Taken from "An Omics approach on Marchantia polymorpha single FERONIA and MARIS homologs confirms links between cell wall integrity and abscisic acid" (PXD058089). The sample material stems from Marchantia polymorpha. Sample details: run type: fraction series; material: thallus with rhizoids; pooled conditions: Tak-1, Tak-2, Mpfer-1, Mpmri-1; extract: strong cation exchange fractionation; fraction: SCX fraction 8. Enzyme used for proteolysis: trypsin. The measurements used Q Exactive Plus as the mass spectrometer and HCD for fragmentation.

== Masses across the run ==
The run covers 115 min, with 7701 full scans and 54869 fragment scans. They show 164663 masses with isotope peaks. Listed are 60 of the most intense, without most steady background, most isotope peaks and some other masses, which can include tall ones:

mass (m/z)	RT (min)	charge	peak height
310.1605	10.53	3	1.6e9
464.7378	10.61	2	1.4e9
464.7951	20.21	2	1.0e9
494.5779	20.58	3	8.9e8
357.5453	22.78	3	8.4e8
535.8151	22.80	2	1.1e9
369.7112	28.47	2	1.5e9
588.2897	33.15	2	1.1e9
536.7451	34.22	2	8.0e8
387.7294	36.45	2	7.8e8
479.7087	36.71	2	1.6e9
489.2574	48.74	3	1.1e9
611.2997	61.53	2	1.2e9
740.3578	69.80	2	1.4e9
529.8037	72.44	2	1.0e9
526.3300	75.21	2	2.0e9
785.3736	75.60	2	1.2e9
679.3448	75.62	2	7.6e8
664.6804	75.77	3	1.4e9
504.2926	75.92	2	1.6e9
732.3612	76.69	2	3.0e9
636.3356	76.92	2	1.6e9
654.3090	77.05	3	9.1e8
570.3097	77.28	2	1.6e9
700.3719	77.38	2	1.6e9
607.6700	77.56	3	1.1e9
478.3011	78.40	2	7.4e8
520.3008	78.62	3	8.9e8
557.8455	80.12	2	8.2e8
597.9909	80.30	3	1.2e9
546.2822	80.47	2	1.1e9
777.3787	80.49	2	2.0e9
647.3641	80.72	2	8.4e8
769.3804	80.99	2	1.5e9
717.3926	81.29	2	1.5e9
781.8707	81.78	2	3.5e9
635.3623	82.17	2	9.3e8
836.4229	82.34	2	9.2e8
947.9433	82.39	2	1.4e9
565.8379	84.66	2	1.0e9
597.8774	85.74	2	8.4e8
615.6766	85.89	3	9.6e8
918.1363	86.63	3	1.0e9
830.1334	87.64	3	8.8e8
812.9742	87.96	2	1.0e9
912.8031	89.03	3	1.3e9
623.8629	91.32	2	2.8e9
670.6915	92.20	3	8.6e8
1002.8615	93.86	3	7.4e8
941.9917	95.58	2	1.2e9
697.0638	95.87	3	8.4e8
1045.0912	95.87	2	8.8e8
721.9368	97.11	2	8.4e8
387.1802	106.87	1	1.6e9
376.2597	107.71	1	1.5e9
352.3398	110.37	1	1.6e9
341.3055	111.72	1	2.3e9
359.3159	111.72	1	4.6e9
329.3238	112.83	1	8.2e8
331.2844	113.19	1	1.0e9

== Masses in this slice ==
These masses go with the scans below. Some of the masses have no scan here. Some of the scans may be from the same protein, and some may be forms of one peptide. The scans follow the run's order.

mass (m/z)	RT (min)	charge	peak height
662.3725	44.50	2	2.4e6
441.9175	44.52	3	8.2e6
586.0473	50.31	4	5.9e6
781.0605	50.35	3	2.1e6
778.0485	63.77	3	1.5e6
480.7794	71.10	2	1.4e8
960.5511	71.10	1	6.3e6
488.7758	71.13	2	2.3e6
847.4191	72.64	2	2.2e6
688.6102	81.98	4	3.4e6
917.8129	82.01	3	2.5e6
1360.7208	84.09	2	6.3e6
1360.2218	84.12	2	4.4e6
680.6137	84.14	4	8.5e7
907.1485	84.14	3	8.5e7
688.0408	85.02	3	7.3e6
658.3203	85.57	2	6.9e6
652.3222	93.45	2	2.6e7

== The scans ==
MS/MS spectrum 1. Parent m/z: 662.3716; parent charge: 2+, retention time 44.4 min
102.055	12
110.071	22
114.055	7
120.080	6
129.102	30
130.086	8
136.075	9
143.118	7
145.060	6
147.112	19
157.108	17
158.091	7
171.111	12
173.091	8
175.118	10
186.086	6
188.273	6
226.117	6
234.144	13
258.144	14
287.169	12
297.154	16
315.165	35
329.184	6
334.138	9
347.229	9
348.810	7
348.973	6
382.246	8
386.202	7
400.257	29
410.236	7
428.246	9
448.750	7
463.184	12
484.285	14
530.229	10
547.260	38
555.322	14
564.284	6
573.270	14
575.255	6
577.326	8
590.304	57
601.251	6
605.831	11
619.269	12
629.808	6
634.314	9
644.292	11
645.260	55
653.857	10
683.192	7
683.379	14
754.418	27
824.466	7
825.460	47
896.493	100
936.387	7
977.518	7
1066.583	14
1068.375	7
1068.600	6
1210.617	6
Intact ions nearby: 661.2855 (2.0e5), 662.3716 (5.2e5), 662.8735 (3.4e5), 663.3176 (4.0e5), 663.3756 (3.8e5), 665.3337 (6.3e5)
Fragment annotation:
imm(H): 110.071
y1-18: 129.102
y1-17: 130.086
a2: 143.118
GS internal: 145.060
y1: 147.112
b2: 171.111
y2: 234.144
b3: 258.144
a4: 287.169
b4-18: 297.154
b4: 315.165
y3: 347.229
a5: 400.257
b5-18: 410.236
b5: 428.246
y9^2: 448.750
y4: 484.285
y5: 555.322
y12^2: 577.326
y13^2: 605.831
precursor-17^2: 653.857
y6: 683.379
y7: 754.418
y8: 825.460
y9: 896.493
b11: 977.518
y11: 1066.583
ID: LGSGIAAAQAHLSK
Assignment confidence: 0.99

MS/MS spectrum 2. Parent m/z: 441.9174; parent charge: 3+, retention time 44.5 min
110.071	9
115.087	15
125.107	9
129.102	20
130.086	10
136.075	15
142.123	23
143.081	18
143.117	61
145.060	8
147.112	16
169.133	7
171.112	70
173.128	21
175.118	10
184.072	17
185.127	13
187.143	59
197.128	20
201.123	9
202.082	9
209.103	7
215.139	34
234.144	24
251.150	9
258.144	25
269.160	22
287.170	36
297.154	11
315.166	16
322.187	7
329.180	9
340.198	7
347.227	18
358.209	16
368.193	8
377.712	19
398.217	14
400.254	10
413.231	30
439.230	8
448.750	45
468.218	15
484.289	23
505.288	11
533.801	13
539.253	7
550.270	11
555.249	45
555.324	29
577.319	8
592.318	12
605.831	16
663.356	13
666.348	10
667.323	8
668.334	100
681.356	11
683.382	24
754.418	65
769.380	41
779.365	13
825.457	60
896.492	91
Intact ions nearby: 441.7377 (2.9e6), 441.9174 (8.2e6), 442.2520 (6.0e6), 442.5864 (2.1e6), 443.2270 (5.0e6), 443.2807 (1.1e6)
The same neutral mass as scan 1, at another charge and at about the same time. The peaks in common include scan 1's y5, y6, y7, y8, y9, y9^2, y12^2 and y13^2.
Fragment annotation:
imm(H): 110.071
AA-28 internal: 115.087
y1-18: 129.102
y1-17: 130.086
AA internal: 143.081
a2: 143.117
GS internal: 145.060
y1: 147.112
b2: 171.112
LS-28 internal: 173.128
GSG-18 internal: 184.072
IA internal: 185.127
LS internal: 201.123
GSG internal: 202.082
AH internal: 209.103
y2: 234.144
HL internal: 251.150
b3: 258.144
y5-18^2: 269.160
a4: 287.170
b4-18: 297.154
b4: 315.166
AHL internal: 322.187
SGIA internal: 329.180
y3: 347.227
y7^2: 377.712
y8^2: 413.231
y9^2: 448.750
y4: 484.289
y10^2: 505.288
y11^2: 533.801
y5: 555.324
y12^2: 577.319
y13^2: 605.831
y6: 683.382
y7: 754.418
y8: 825.457
y9: 896.492
ID: LGSGIAAAQAHLSK
Assignment confidence: 0.99

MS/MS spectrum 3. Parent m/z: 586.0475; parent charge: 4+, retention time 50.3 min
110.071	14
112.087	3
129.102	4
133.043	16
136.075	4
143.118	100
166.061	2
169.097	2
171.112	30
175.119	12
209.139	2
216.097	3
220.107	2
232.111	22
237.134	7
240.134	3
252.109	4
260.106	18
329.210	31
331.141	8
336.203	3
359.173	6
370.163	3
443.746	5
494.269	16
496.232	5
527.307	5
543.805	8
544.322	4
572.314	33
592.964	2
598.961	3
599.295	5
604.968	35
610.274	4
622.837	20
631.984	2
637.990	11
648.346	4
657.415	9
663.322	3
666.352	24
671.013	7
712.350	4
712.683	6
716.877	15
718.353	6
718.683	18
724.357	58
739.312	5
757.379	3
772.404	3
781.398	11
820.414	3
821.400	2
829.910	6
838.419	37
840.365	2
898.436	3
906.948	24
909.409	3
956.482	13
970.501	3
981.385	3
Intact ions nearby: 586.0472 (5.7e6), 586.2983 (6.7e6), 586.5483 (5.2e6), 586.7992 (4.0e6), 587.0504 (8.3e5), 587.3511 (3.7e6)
Fragment annotation:
imm(H): 110.071
imm(R-17): 112.087
imm(C(cam)): 133.043
a2: 143.118
b2: 171.112
y1: 175.119
VH-28 internal: 209.139
TN internal: 216.097
VC[+57.0215]-28 internal: 232.111
VH internal: 237.134
HN internal: 252.109
VC[+57.0215] internal: 260.106
y6^2: 329.210
b3: 331.141
VVH internal: 336.203
VC[+57.0215]V internal: 359.173
y8^2: 443.746
y9^2: 494.269
C[+57.0215]VVH internal: 496.232
y5-17: 527.307
y10^2: 543.805
y11^2: 572.314
y17^3: 604.968
y12^2: 622.837
y18^3: 637.990
y6: 657.415
y19^3: 671.013
y14^2: 716.877
y20^3: 724.357
y21^3: 757.379
y15^2: 781.398
y16-17^2: 829.910
y16^2: 838.419
y17-17^2: 898.436
y17^2: 906.948
y18^2: 956.482
y9-17: 970.501
ID: AVC[+57.0215]VVHNETSTGVTNDIGGVRR
Assignment confidence: 0.99

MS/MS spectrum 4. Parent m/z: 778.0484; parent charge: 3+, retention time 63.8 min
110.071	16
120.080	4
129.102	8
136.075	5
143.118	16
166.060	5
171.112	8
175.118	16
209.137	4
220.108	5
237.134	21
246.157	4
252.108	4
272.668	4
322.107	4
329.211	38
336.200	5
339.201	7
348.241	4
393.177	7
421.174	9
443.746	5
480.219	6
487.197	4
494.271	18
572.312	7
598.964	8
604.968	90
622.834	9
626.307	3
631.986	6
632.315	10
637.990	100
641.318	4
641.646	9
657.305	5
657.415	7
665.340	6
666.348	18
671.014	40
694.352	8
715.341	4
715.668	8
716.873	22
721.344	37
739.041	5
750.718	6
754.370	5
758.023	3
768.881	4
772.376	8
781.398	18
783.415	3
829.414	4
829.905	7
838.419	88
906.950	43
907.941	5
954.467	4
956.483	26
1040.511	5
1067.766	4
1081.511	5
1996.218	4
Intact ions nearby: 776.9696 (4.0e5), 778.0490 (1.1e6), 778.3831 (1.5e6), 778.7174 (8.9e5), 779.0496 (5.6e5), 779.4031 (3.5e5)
Against scan 3, this peptide measures about 9.04 Da lighter. Shared peaks include that scan's y11^2, y12^2, y14^2, y15^2, y16^2, y17^2, y18^2 and y19^3. Moved by the same mass, divided by the ion's charge: scan 3's b3 to 322.107, y20^3 to 721.344, y21^3 to 754.370.
Fragment annotation:
imm(H): 110.071
a2: 143.118
b2: 171.112
y1: 175.118
VH internal: 237.134
HN internal: 252.108
y5^2: 272.668
b3: 322.107
y6^2: 329.211
VVH internal: 336.200
a4: 393.177
b4: 421.174
y8^2: 443.746
VHNE internal: 480.219
C[+47.9847]VVH internal: 487.197
y9^2: 494.271
y11^2: 572.312
y12^2: 622.834
b6: 657.305
y6: 657.415
y13^2: 666.348
y19^3: 671.014
y14^2: 716.873
y20^3: 721.344
y21^3: 754.370
precursor-17^3: 772.376
y15^2: 781.398
y16-18^2: 829.414
y16-17^2: 829.905
y16^2: 838.419
y17^2: 906.950
y18^2: 956.483
y20^2: 1081.511
ID: AVC[+47.9847]VVHNETSTGVTNDIGGVRR
Assignment confidence: 0.90

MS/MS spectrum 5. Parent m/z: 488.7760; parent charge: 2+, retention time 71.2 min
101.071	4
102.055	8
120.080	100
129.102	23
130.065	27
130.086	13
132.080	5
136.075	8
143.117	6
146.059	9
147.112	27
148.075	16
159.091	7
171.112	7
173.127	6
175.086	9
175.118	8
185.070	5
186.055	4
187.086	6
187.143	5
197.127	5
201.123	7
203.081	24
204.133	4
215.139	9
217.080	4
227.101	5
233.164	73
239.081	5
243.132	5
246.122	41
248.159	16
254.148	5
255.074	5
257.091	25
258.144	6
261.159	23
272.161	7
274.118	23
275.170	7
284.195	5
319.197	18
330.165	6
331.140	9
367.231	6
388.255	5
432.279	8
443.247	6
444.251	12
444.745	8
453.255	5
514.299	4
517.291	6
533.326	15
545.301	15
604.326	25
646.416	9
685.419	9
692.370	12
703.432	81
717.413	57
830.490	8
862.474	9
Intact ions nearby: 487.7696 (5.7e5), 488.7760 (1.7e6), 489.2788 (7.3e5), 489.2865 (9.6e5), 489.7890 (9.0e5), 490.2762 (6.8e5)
Fragment annotation:
y1-18: 129.102
y1-17: 130.086
y1: 147.112
imm(W): 159.091
a2: 246.122
y2: 248.159
GLT-18 internal: 254.148
GLT internal: 272.161
b2: 274.118
y3: 319.197
b3: 331.140
y4: 432.279
y8-18^2: 444.251
y8-17^2: 444.745
y8^2: 453.255
y5: 533.326
y6: 646.416
y7-18: 685.419
y7: 703.432
ID: AW[+15.9949]GLTIATK
Assignment confidence: 0.90

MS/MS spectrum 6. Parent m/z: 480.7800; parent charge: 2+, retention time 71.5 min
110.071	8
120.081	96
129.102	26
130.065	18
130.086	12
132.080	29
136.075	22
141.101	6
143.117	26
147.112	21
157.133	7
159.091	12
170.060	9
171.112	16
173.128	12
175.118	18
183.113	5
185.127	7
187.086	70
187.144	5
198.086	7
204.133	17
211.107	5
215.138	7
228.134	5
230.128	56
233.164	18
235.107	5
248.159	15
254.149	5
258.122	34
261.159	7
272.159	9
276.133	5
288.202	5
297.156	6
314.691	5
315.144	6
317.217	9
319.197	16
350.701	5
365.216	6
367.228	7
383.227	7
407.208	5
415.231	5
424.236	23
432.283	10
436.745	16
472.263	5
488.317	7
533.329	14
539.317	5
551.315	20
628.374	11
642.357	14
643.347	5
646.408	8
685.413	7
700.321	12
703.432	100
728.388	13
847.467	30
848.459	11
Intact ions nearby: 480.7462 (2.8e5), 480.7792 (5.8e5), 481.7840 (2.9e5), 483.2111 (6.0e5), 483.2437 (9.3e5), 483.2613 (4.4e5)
Relative to scan 5, this peptide measures about 15.99 Da lighter. Recurring here: scan 5's y1, y2, y3, y4, y5, y6 and y7. Moved by the same mass: scan 5's b2 to 258.122, b3 to 315.144.
Fragment annotation:
y1-18: 129.102
y1-17: 130.086
y1: 147.112
imm(W): 159.091
a2: 230.128
y2: 248.159
GLT-18 internal: 254.149
b2: 258.122
GLT internal: 272.159
b3: 315.144
y3: 319.197
y4: 432.283
y8-17^2: 436.745
precursor-17^2: 472.263
y5: 533.329
b6: 642.357
y6: 646.408
y7-18: 685.413
y7: 703.432
ID: AWGLTIATK
Assignment confidence: 0.99

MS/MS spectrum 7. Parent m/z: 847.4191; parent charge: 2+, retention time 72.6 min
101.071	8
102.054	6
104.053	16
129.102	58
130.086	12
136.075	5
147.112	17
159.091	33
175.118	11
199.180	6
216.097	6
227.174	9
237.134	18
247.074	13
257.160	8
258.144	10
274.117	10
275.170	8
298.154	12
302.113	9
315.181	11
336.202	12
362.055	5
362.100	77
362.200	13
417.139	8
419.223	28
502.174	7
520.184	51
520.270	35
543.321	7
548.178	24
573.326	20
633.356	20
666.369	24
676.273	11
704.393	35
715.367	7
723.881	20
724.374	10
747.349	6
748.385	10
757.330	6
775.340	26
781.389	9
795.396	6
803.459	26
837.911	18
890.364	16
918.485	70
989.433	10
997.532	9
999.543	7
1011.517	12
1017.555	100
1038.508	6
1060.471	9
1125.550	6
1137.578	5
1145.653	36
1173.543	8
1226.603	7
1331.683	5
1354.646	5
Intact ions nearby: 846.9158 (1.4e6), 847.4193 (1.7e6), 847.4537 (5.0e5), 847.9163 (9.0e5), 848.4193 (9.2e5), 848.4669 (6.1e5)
Fragment annotation:
imm(Q): 101.071
imm(M): 104.053
y1-18: 129.102
y1-17: 130.086
y1: 147.112
imm(W): 159.091
SQ internal: 216.097
b2: 247.074
y2-18: 257.160
y2-17: 258.144
DW-28 internal: 274.117
y2: 275.170
DW internal: 302.113
WK internal: 315.181
b3: 362.100
y3: 362.200
DDW internal: 417.139
y4: 419.223
a4: 520.184
y5: 520.270
b4: 548.178
y11^2: 573.326
y6: 633.356
y12^2: 666.369
b5: 676.273
y7: 704.393
y13-17^2: 715.367
y13^2: 723.881
a6: 747.349
b6-18: 757.330
b6: 775.340
y14^2: 781.389
y8: 803.459
precursor-18^2: 837.911
b7: 890.364
y9: 918.485
b8: 989.433
y10-18: 999.543
y10: 1017.555
b9: 1060.471
y11: 1145.653
b10: 1173.543
ID: MDDWKVDVALTGSQK selected as M+1
Assignment confidence: 0.99

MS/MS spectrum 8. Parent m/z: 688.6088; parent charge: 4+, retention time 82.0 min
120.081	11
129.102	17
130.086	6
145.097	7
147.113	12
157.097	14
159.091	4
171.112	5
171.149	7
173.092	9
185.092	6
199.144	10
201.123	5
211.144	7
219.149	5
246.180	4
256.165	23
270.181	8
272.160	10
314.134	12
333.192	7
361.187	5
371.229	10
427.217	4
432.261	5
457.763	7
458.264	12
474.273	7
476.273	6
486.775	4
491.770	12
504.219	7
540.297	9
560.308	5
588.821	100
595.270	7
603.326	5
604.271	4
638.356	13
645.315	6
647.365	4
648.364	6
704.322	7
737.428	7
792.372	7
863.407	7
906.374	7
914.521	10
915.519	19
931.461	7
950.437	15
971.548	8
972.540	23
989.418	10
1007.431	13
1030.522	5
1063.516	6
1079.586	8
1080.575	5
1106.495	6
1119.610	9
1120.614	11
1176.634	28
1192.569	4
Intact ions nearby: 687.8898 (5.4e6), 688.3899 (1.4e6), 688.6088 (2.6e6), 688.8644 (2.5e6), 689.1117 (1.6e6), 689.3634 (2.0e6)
Fragment annotation:
y1-18: 129.102
y1-17: 130.086
TA-28 internal: 145.097
y1: 147.113
imm(W): 159.091
AV internal: 171.112
VV-28 internal: 171.149
TA internal: 173.092
VV internal: 199.144
IS internal: 201.123
y2: 246.180
AVV internal: 270.181
VTA internal: 272.160
VTAV internal: 371.229
y9^2: 491.770
b8^2: 504.219
y10^2: 540.297
y11^2: 588.821
b10-18^2: 595.270
b10^2: 604.271
y12^2: 638.356
b5: 704.322
y14^2: 737.428
b7: 906.374
y18-18^2: 914.521
b8-18: 989.418
b8: 1007.431
y10: 1079.586
b9: 1106.495
y11: 1176.634
ID: KDEW[+31.9898]ISDTVTAVVVPPHIDSANVVK
Assignment confidence: 0.85

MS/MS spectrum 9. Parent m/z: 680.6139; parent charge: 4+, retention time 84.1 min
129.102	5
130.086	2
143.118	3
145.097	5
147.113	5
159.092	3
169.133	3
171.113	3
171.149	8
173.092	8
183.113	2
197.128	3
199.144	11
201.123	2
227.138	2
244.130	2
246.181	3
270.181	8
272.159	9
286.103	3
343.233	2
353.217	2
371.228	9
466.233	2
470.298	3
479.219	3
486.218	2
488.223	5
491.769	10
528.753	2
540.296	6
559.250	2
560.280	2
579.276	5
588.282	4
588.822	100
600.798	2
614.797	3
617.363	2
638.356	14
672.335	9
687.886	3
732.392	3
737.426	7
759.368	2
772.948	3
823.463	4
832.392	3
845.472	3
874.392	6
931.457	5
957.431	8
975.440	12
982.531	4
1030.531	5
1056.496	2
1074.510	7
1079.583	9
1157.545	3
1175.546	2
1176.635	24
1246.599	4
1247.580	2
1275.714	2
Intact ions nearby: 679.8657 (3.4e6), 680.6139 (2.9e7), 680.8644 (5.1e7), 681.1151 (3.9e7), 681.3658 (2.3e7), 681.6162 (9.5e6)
Relative to scan 8, this peptide measures about 31.98 Da lighter. Shared peaks include scan 8's y2, y9^2, y10, y10^2, y11, y11^2, y12^2 and y14^2. Moved by the same mass, divided by the ion's charge: that scan's b5 to 672.335, b7 to 874.392, b8 to 975.440, b8^2 to 488.223, b9 to 1074.510.
Fragment annotation:
y1-18: 129.102
y1-17: 130.086
AV-28 internal: 143.118
TA-28 internal: 145.097
y1: 147.113
imm(W): 159.092
VP-28 internal: 169.133
AV internal: 171.113
VV-28 internal: 171.149
TA internal: 173.092
IS-18 internal: 183.113
VP internal: 197.128
VV internal: 199.144
IS internal: 201.123
b2: 244.130
y2: 246.181
AVV internal: 270.181
VTA internal: 272.159
VTAV internal: 371.228
b8-18^2: 479.219
b8^2: 488.223
y9^2: 491.769
b9-18^2: 528.753
y10^2: 540.296
b4: 559.250
PPHID internal: 560.280
b10-18^2: 579.276
b10^2: 588.282
y11^2: 588.822
b11-18^2: 614.797
y6: 617.363
y12^2: 638.356
b5: 672.335
y13^2: 687.886
y7: 732.392
y14^2: 737.426
b6: 759.368
y15^2: 772.948
y16^2: 823.463
y8: 845.472
b7: 874.392
b8-18: 957.431
b8: 975.440
y9: 982.531
b9-18: 1056.496
b9: 1074.510
y10: 1079.583
b10-18: 1157.545
b10: 1175.546
y11: 1176.635
b11: 1246.599
y12: 1275.714
ID: KDEWISDTVTAVVVPPHIDSANVVK
Assignment confidence: 0.99

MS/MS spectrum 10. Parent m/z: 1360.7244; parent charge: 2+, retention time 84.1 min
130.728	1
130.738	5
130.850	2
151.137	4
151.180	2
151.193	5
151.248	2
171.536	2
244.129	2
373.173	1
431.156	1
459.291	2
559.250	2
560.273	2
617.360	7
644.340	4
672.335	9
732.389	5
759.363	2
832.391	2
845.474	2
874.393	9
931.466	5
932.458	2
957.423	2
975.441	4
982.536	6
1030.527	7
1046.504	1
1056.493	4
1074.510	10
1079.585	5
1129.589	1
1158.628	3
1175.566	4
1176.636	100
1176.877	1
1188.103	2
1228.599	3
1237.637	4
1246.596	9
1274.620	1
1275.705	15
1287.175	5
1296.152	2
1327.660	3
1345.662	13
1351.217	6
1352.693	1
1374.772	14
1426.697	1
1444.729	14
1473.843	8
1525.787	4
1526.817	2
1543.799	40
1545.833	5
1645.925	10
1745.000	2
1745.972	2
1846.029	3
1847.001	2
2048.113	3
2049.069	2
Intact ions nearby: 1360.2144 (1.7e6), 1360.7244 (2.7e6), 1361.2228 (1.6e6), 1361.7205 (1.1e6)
Fragment annotation:
b2: 244.129
b3: 373.173
DEW internal: 431.156
y4: 459.291
b4: 559.250
y6: 617.360
a5: 644.340
b5: 672.335
y7: 732.389
b6: 759.363
y8: 845.474
b7: 874.393
b8-18: 957.423
b8: 975.441
y9: 982.536
b9-18: 1056.493
b9: 1074.510
y10: 1079.585
y11-18: 1158.628
b10: 1175.566
y11: 1176.636
b22^2: 1188.103
b23^2: 1237.637
b11: 1246.596
y12: 1275.705
b24^2: 1287.175
b12-18: 1327.660
b12: 1345.662
precursor-18^2: 1351.217
y13: 1374.772
b13: 1444.729
y14: 1473.843
b14-18: 1525.787
b14: 1543.799
y16: 1645.925
y17: 1745.000
y18: 1846.029
y20: 2048.113
ID: KDEWISDTVTAVVVPPHIDSANVVK selected as M+1
Assignment confidence: 0.99

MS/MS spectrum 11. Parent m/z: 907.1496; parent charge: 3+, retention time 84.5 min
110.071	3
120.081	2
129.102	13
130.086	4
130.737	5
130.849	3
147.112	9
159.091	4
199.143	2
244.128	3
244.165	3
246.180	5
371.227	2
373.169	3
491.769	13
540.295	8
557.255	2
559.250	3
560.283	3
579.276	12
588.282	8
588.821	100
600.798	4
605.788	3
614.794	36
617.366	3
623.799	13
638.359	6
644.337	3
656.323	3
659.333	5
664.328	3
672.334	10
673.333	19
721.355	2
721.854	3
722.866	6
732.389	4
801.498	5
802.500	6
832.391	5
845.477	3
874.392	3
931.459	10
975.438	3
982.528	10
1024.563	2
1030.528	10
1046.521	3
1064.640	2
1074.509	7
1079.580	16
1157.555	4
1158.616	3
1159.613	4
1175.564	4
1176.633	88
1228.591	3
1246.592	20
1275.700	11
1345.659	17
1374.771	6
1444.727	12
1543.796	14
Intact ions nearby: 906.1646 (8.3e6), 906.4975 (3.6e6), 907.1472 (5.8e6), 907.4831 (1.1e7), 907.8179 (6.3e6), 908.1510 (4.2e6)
The same neutral mass as scan 9, in a different charge state and at about the same time. The peaks in common include that scan's y9, y9^2, y10, y10^2, y11, y11^2, y12 and y12^2.
Fragment annotation:
imm(H): 110.071
y1-18: 129.102
y1-17: 130.086
y1: 147.112
imm(W): 159.091
VV internal: 199.143
b2: 244.128
y2: 246.180
VTAV internal: 371.227
b3: 373.169
y9^2: 491.769
y10^2: 540.295
b4: 559.250
PPHID internal: 560.283
b10-18^2: 579.276
b10^2: 588.282
y11^2: 588.821
b11-18^2: 614.794
y6: 617.366
b11^2: 623.799
y12^2: 638.359
a5: 644.337
b12-18^2: 664.328
b5: 672.334
b12^2: 673.333
b13^2: 722.866
y7: 732.389
y8: 845.477
b7: 874.392
b8: 975.438
y9: 982.528
b9: 1074.509
y10: 1079.580
y11-18: 1158.616
y11-17: 1159.613
b10: 1175.564
y11: 1176.633
b11-18: 1228.591
b11: 1246.592
y12: 1275.700
b12: 1345.659
y13: 1374.771
b13: 1444.727
b14: 1543.796
ID: KDEWISDTVTAVVVPPHIDSANVVK
Assignment confidence: 0.99

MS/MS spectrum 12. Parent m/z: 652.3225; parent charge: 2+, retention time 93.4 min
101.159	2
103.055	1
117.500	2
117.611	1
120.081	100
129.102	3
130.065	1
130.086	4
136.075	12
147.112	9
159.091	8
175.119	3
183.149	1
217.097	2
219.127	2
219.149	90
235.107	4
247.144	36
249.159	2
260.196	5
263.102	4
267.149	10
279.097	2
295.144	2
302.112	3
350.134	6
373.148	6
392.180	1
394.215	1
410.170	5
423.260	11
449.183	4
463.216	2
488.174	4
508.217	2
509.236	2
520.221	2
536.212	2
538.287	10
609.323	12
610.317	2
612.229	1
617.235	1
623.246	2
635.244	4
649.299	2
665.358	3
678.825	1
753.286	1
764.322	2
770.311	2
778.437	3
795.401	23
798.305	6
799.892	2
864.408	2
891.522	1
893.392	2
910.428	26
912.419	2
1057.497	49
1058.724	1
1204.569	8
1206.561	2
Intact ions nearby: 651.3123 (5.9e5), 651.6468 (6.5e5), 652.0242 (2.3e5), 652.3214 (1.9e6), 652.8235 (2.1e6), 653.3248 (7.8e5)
Fragment annotation:
imm(F): 120.081
y1-18: 129.102
y1-17: 130.086
imm(Y): 136.075
y1: 147.112
imm(W): 159.091
a2: 219.149
FD-28 internal: 235.107
b2: 247.144
y2: 260.196
FD internal: 263.102
FF-28 internal: 267.149
DY internal: 279.097
FF internal: 295.144
DW internal: 302.112
ADY internal: 350.134
DWA internal: 373.148
DYI internal: 392.180
b3: 394.215
FFD internal: 410.170
y3: 423.260
FDW internal: 449.183
ADYI internal: 463.216
DWAD internal: 488.174
b4: 509.236
FDWA internal: 520.221
WADY internal: 536.212
y4: 538.287
y5: 609.323
y6: 795.401
y7: 910.428
y8: 1057.497
y9: 1204.569
ID: VFFDWADYIK
Assignment confidence: 0.99

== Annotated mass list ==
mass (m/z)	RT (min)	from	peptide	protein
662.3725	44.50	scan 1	LGSGIAAAQAHLSK	alanine--glyoxylate transaminase (A0AAF6ASH8)
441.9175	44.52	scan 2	LGSGIAAAQAHLSK	alanine--glyoxylate transaminase (A0AAF6ASH8)
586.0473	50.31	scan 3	AVC[+57.0215]VVHNETSTGVTNDIGGVRR	alanine--glyoxylate transaminase (A0AAF6ASH8)
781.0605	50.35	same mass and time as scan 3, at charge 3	AVC[+57.0215]VVHNETSTGVTNDIGGVRR	alanine--glyoxylate transaminase (A0AAF6ASH8)
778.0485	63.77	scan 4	AVC[+47.9847]VVHNETSTGVTNDIGGVRR	alanine--glyoxylate transaminase (A0AAF6ASH8)
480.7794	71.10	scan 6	AWGLTIATK	alanine--glyoxylate transaminase (A0AAF6ASH8)
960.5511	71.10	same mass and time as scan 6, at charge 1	AWGLTIATK	alanine--glyoxylate transaminase (A0AAF6ASH8)
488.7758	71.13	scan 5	AW[+15.9949]GLTIATK	alanine--glyoxylate transaminase (A0AAF6ASH8)
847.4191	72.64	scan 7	MDDWKVDVALTGSQK selected as M+1	alanine--glyoxylate transaminase (A0AAF6ASH8)
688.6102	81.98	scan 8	KDEW[+31.9898]ISDTVTAVVVPPHIDSANVVK	alanine--glyoxylate transaminase (A0AAF6ASH8)
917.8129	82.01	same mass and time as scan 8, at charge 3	KDEW[+31.9898]ISDTVTAVVVPPHIDSANVVK	alanine--glyoxylate transaminase (A0AAF6ASH8)
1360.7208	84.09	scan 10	KDEWISDTVTAVVVPPHIDSANVVK selected as M+1	alanine--glyoxylate transaminase (A0AAF6ASH8)
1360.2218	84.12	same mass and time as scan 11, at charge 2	KDEWISDTVTAVVVPPHIDSANVVK	alanine--glyoxylate transaminase (A0AAF6ASH8)
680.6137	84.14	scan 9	KDEWISDTVTAVVVPPHIDSANVVK	alanine--glyoxylate transaminase (A0AAF6ASH8)
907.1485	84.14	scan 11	KDEWISDTVTAVVVPPHIDSANVVK	alanine--glyoxylate transaminase (A0AAF6ASH8)
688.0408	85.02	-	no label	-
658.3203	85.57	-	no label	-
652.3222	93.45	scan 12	VFFDWADYIK	alanine--glyoxylate transaminase (A0AAF6ASH8)

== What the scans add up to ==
- Scans 1, 2, 3, 4, 5, 6, 7, 8, 9, 10, 11 and 12: 6 peptides of alanine--glyoxylate transaminase (Mp_1g21010, A0AAF6ASH8). These scans cover residues 141-162, 188-202, 231-240, 292-325 and 380-393 of its 402 residues.